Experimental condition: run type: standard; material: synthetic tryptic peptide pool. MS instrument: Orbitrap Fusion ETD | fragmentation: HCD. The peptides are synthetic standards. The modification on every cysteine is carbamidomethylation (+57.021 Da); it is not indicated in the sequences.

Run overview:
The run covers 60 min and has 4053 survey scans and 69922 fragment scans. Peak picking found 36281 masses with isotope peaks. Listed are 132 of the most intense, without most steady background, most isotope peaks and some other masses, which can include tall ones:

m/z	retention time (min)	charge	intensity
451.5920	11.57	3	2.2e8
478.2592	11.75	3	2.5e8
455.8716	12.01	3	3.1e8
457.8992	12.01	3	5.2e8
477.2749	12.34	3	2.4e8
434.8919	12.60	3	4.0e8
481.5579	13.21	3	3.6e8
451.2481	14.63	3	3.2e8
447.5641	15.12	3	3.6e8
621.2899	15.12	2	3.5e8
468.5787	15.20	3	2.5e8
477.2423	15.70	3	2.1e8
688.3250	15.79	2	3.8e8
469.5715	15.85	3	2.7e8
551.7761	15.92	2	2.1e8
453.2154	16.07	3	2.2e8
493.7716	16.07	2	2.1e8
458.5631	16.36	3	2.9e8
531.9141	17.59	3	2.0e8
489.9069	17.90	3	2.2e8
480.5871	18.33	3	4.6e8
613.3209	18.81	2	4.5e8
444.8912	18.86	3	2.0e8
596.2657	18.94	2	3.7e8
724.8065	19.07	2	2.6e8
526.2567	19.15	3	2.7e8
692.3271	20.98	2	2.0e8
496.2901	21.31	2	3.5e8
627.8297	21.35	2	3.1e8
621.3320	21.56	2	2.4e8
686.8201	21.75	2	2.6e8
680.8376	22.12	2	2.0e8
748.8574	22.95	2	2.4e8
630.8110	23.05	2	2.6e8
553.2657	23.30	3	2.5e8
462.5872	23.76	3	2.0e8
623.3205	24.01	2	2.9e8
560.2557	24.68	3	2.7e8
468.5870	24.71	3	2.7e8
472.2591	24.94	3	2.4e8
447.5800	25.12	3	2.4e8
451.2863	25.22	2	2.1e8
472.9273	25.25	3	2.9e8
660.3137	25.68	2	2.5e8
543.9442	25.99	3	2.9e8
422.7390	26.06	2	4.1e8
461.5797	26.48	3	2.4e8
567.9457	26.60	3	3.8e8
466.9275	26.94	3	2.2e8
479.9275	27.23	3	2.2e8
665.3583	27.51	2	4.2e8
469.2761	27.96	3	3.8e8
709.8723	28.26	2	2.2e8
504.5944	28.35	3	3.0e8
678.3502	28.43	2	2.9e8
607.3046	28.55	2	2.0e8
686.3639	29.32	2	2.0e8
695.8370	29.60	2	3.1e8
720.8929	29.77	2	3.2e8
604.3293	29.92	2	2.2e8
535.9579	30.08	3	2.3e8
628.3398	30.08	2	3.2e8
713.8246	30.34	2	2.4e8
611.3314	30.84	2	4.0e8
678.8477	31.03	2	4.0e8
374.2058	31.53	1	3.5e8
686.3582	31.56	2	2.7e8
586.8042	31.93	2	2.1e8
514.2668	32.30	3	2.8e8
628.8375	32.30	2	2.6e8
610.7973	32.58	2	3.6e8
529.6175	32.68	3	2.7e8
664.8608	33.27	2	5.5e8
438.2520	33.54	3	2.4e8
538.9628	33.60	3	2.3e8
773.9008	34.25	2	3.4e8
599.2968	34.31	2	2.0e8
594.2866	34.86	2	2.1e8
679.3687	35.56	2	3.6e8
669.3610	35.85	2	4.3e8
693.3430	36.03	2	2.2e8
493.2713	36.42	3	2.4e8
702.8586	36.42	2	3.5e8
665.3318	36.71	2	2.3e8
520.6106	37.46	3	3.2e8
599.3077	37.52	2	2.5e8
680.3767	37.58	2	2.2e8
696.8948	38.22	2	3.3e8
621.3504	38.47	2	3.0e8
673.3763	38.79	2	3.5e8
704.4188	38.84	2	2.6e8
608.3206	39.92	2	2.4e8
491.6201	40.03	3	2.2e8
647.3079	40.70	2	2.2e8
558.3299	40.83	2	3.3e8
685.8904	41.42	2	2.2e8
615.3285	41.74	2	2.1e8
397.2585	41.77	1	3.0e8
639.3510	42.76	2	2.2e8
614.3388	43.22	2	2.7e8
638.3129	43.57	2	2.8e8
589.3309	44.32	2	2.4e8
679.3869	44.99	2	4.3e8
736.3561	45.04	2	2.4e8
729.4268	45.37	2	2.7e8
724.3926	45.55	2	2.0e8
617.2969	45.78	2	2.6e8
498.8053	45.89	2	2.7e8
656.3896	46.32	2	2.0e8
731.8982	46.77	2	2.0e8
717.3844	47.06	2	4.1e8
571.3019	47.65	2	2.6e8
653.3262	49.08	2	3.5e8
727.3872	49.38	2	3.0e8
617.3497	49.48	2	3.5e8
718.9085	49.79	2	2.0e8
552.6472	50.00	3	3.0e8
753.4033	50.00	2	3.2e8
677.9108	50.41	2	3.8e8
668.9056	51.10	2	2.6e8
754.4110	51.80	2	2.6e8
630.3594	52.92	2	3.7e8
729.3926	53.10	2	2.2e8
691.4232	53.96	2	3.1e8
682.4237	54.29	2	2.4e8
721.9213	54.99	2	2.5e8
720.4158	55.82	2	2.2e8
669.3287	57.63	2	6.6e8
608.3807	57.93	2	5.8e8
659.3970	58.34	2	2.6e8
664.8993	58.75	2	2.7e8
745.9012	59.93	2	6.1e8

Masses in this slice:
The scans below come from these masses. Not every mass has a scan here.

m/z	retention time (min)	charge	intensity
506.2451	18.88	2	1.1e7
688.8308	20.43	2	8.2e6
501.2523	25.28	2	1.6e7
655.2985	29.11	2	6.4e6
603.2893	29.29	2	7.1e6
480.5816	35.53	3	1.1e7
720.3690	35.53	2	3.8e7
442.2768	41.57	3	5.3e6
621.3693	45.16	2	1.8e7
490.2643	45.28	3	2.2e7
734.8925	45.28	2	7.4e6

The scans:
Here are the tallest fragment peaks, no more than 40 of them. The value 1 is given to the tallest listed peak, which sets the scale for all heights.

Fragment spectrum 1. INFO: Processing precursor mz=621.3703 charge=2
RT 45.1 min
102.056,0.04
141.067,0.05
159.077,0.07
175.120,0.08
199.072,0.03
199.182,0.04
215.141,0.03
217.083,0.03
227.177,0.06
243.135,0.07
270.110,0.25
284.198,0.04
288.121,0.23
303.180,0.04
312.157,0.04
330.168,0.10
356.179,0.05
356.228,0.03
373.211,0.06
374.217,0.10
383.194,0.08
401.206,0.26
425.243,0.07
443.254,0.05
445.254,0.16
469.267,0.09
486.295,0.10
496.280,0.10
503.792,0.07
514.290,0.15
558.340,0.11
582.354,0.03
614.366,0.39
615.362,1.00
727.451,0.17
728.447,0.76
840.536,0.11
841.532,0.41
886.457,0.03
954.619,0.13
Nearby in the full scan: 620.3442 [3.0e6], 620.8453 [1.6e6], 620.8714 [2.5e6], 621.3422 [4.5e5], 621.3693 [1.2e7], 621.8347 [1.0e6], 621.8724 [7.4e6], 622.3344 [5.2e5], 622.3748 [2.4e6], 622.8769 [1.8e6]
Top candidate: ASELLLGLAAQR 99%
Ions assigned:
mz,ion
175.120,y1
303.180,y2
374.217,y3
445.254,y4
558.340,y5
615.362,y6
728.447,y7
841.532,y8
954.619,y9
159.077,b2
288.121,b3
401.206,b4
514.290,b5
141.067,b2-H2O
270.110,b3-H2O
383.194,b4-H2O
496.280,b5-H2O
373.211,a4
486.295,a5
199.072,SE-H2O internal
199.182,LL-CO internal
215.141,EL-CO internal
217.083,SE internal
227.177,LL internal
243.135,EL internal
284.198,LLG internal
312.157,SEL-H2O internal
330.168,SEL internal
443.254,SELL internal
102.056,E immonium

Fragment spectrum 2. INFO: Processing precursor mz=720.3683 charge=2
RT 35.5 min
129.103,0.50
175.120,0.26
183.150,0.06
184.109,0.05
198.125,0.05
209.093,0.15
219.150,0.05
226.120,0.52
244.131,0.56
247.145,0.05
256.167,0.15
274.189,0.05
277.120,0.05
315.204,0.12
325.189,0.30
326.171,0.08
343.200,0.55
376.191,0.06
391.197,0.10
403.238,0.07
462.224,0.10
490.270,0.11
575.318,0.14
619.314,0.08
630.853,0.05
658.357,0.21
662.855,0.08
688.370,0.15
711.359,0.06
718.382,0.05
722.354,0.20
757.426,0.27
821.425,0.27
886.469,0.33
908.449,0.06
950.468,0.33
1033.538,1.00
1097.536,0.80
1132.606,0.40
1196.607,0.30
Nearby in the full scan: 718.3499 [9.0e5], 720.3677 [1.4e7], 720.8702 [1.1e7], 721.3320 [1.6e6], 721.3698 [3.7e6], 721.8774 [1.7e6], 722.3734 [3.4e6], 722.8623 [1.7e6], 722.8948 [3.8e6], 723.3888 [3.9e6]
Top candidate: DKVFEVM[Oxidation]LATDR 99%
Ions assigned:
mz,ion
175.120,y1
391.197,y3
575.318,y5
722.354,y6
821.425,y7
950.468,y8
1097.536,y9
1196.607,y10
662.855,y11^2
244.131,b2
343.200,b3
490.270,b4
619.314,b5
718.382,b6
658.357,y6-CH4SO
757.426,y7-CH4SO
886.469,y8-CH4SO
1033.538,y9-CH4SO
1132.606,y10-CH4SO
630.853,y11-CH4SO^2
226.120,b2-H2O
325.189,b3-H2O
326.171,b3-NH3
315.204,a3
688.370,parent-CH4SO^2
711.359,parent-H2O^2
219.150,VF-CO internal
247.145,VF internal
277.120,FE internal
376.191,VFE internal

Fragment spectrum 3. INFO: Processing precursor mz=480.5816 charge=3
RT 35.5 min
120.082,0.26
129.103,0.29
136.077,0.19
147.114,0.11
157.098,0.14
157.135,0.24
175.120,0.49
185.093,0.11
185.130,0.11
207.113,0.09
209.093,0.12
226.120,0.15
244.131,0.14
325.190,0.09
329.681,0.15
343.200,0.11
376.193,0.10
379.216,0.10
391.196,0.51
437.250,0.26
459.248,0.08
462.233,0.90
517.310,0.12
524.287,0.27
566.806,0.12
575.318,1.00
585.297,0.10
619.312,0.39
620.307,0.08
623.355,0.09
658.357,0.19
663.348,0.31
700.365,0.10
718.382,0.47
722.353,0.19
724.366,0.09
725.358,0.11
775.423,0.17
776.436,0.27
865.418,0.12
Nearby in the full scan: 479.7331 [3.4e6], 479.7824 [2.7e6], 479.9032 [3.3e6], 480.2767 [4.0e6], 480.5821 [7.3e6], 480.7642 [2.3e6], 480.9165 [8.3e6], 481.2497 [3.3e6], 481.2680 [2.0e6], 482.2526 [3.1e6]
The same neutral mass as scan 2, at another charge and at about the same time. Recurring here: scan 2's b2, b3, b5, b6, y1, y3, y5 and y6.
Top candidate: DKVFEVM[Oxidation]LATDR 99%
Ions assigned:
mz,ion
175.120,y1
391.196,y3
462.233,y4
575.318,y5
722.353,y6
244.131,b2
343.200,b3
619.312,b5
718.382,b6
865.418,b7
658.357,y6-CH4SO
226.120,b2-H2O
325.190,b3-H2O
700.365,b6-H2O
459.248,parent-CH4SO^3
157.135,LA-CO internal
185.130,LA internal
376.193,VFE internal
120.082,F immonium
620.307,b5 isotope

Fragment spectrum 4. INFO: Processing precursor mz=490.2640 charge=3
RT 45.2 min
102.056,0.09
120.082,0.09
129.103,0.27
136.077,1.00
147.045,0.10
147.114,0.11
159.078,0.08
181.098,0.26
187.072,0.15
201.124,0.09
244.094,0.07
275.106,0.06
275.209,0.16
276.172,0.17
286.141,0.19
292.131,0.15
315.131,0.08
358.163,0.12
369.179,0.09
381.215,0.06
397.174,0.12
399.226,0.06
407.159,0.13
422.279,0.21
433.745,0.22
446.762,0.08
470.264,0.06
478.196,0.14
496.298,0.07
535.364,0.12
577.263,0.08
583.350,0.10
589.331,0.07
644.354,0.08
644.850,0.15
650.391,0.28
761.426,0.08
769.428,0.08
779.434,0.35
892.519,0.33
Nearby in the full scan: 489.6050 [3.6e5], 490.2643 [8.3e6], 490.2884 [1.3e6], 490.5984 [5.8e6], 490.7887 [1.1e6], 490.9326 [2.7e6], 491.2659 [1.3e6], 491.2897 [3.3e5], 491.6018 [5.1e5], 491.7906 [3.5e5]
Top candidate: YQDAVLEDIFKK 99%
Ions assigned:
mz,ion
147.114,y1
275.209,y2
422.279,y3
535.364,y4
650.391,y5
779.434,y6
892.519,y7
446.762,y7^2
496.298,y8^2
589.331,y10^2
292.131,b2
407.159,b3
478.196,b4
577.263,b5
129.103,y1-H2O
761.426,y6-H2O
381.215,y6-H2O^2
644.354,y11-H2O^2
644.850,y11-NH3^2
275.106,b2-NH3
159.078,DA-CO internal
187.072,DA internal
244.094,QD internal
276.172,FK internal
286.141,DAV internal
315.131,QDA internal
358.163,LED internal
399.226,DAVL internal
102.056,E immonium
120.082,F immonium
136.077,Y immonium

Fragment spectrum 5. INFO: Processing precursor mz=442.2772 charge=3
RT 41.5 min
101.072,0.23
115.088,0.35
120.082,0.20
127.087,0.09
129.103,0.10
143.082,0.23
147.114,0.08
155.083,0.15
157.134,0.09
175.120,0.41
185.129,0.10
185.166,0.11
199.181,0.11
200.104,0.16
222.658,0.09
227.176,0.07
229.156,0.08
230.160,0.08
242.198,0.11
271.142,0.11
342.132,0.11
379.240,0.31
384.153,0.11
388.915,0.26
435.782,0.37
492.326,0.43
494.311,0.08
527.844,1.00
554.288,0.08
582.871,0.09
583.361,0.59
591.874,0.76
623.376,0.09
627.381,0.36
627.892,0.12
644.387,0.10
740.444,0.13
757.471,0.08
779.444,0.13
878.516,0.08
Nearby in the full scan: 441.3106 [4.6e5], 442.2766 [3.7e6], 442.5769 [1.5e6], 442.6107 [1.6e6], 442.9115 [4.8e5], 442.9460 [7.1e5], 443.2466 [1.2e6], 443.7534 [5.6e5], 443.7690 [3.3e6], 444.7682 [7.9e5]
Top candidate: AAQALLLAELRR 99%
Ions assigned:
mz,ion
175.120,y1
222.658,y3^2
644.387,y5
757.471,y6
379.240,y6^2
435.782,y7^2
492.326,y8^2
527.844,y9^2
591.874,y10^2
143.082,b2
271.142,b3
740.444,y6-NH3
582.871,y10-H2O^2
583.361,y10-NH3^2
115.088,a2
157.134,AL-CO internal
185.129,AL internal
199.181,LL-CO internal
200.104,AQ internal
227.176,LL internal
101.072,Q immonium

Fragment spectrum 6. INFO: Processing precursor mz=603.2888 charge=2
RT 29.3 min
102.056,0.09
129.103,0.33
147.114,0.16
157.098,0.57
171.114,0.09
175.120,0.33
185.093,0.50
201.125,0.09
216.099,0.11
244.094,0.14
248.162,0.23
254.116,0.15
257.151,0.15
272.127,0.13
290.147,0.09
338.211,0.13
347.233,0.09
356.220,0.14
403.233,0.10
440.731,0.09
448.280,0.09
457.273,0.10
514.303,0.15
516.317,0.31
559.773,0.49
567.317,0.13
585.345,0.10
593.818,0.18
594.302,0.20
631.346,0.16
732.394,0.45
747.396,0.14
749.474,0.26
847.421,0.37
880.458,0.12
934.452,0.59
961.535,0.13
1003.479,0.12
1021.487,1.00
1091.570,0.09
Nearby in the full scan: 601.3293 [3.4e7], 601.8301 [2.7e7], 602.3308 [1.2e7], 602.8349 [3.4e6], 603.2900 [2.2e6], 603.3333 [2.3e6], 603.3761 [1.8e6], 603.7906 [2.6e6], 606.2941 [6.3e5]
Top candidate: SPSSDTDLLDR 99%
Ions assigned:
mz,ion
175.120,y1
290.147,y2
403.233,y3
516.317,y4
631.346,y5
732.394,y6
847.421,y7
934.452,y8
1021.487,y9
559.773,y10^2
185.093,b2
272.127,b3
1003.479,y9-H2O
254.116,b3-H2O
157.098,a2

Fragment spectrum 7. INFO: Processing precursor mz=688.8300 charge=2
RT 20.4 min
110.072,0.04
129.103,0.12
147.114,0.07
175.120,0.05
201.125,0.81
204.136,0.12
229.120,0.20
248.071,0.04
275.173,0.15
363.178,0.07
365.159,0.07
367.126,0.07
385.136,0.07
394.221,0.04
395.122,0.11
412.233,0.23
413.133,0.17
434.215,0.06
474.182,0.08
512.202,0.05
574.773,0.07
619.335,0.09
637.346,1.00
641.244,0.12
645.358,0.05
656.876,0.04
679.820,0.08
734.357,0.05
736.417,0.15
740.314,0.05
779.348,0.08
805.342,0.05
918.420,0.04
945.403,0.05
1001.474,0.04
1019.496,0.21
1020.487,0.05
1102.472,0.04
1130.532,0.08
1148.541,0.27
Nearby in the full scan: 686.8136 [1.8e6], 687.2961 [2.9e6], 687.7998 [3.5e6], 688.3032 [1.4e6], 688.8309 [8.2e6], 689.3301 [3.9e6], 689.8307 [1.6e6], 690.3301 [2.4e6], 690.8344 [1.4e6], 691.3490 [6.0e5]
Top candidate: DLED[Dehydrated]GEVPQHAGK 65%; DLEDGE[Dehydrated]VPQHAGK 20%
Same sequence; the site is what is uncertain.
Ions assigned, taking the likeliest candidate:
mz,ion
147.114,y1
204.136,y2
275.173,y3
412.233,y4
637.346,y6
736.417,y7
1019.496,y10
1148.541,y11
574.773,y11^2
229.120,b2
512.202,b5
641.244,b6
740.314,b7
129.103,y1-H2O
394.221,y4-H2O
1130.532,y11-H2O
201.125,a2
679.820,parent-H2O^2
363.178,PQH internal
413.133,ED[Dehydrated]GE internal
434.215,PQHA internal
110.072,H immonium
1020.487,y10 isotope

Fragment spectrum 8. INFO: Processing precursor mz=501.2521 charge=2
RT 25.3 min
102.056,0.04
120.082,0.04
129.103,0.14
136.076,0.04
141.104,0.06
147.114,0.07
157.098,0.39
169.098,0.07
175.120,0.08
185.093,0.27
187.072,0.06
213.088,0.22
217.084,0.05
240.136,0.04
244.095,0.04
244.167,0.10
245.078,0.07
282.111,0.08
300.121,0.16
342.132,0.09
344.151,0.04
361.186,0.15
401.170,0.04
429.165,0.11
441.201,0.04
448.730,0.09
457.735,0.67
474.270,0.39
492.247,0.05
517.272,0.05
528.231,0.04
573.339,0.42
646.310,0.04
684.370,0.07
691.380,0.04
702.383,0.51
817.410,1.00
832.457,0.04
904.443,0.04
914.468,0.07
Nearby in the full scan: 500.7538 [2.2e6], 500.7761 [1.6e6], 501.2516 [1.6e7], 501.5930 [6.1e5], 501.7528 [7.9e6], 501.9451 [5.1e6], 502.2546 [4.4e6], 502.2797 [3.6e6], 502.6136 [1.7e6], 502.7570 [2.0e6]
Top candidate: SPDEVLREG 99%
Ions assigned:
mz,ion
361.186,y3
474.270,y4
573.339,y5
702.383,y6
817.410,y7
914.468,y8
457.735,y8^2
185.093,b2
300.121,b3
429.165,b4
528.231,b5
187.072,y2-H2O
684.370,y6-H2O
448.730,y8-H2O^2
282.111,b3-H2O
157.098,a2
401.170,a4
492.247,parent-H2O^2
213.088,PD internal
217.084,DE-CO internal
245.078,DE internal
342.132,PDE internal
344.151,DEV internal
441.201,PDEV internal
102.056,E immonium

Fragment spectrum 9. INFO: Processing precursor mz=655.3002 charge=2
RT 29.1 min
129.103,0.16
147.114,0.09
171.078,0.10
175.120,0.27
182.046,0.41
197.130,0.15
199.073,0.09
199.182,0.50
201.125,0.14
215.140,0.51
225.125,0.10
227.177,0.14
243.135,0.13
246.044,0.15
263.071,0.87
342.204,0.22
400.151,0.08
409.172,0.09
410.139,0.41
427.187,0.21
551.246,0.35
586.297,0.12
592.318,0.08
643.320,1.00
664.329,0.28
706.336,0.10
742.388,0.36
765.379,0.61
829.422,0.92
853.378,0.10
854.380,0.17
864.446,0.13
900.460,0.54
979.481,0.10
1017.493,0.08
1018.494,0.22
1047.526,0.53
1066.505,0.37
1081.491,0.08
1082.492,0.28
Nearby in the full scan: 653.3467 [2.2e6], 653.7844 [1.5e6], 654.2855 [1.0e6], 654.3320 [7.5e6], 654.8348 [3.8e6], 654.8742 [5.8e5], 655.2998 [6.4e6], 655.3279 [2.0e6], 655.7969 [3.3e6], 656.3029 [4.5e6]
Top candidate: DM[Oxidation]FASVGAD[Dehydrated]GSVR 55%; DM[Oxidation]FASVGADGS[Dehydrated]VR 35%
Same sequence; the site is what is uncertain.
Ions assigned, taking the likeliest candidate:
mz,ion
175.120,y1
586.297,y6
643.320,y7
742.388,y8
829.422,y9
900.460,y10
1047.526,y11
263.071,b2
410.139,b3
199.073,b2-CH4SO

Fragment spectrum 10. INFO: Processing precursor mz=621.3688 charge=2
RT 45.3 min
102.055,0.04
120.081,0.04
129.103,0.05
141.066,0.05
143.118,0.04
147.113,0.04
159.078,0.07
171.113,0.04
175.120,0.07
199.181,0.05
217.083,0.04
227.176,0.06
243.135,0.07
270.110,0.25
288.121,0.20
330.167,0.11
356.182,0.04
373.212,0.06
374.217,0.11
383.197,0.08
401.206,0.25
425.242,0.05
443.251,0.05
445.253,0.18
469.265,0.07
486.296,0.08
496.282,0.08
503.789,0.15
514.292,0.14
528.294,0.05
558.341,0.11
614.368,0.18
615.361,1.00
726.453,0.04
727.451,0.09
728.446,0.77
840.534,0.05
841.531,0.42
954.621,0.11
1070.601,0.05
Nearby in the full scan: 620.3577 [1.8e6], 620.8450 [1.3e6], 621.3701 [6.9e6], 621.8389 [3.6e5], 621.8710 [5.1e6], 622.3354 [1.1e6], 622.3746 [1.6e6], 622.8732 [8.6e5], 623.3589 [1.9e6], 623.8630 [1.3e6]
Same precursor as scan 1 and at about the same time. Recurring here: scan 1's y1, y3, y4, y5, y6, y7, y8 and y9.
Top candidate: ASELLLGLAAQR 99%
Ions assigned:
mz,ion
175.120,y1
374.217,y3
445.253,y4
558.341,y5
615.361,y6
728.446,y7
841.531,y8
954.621,y9
159.078,b2
288.121,b3
401.206,b4
514.292,b5
141.066,b2-H2O
270.110,b3-H2O
383.197,b4-H2O
496.282,b5-H2O
373.212,a4
486.296,a5
143.118,LG-CO internal
171.113,LG internal
199.181,LL-CO internal
217.083,SE internal
227.176,LL internal
243.135,EL internal
330.167,SEL internal
443.251,SELL internal
102.055,E immonium

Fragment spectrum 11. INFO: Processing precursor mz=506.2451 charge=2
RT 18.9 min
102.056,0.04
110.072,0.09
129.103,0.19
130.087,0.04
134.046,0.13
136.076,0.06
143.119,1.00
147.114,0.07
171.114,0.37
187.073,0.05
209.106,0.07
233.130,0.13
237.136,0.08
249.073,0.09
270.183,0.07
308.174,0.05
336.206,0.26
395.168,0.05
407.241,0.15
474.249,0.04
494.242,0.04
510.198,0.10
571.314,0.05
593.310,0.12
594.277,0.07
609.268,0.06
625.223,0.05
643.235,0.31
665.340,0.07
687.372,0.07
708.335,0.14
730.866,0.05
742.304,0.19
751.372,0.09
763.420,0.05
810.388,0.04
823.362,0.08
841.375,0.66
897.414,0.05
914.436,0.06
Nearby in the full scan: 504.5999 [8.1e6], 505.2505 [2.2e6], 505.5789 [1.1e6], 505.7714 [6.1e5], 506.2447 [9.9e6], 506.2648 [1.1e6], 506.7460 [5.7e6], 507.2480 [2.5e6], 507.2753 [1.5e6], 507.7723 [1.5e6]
Top candidate: AVVVHAGEDD 99%
Ions assigned:
mz,ion
134.046,y1
249.073,y2
643.235,y6
742.304,y7
841.375,y8
171.114,b2
270.183,b3
763.420,b8
625.223,y6-H2O
823.362,y8-H2O
143.119,a2
187.073,GE internal
209.106,HA internal
237.136,VH internal
308.174,VHA internal
336.206,VVH internal
395.168,HAGE internal
407.241,VVHA internal
102.056,E immonium
110.072,H immonium

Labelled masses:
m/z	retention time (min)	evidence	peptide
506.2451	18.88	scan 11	AVVVHAGEDD
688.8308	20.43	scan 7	DLED[Dehydrated]GEVPQHAGK (site uncertain)
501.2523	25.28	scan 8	SPDEVLREG
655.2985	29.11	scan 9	DM[Oxidation]FASVGAD[Dehydrated]GSVR (site uncertain)
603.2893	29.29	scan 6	SPSSDTDLLDR
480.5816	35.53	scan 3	DKVFEVM[Oxidation]LATDR
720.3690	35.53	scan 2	DKVFEVM[Oxidation]LATDR
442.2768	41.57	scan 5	AAQALLLAELRR
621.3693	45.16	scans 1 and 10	ASELLLGLAAQR
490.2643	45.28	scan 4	YQDAVLEDIFKK
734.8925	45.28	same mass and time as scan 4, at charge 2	YQDAVLEDIFKK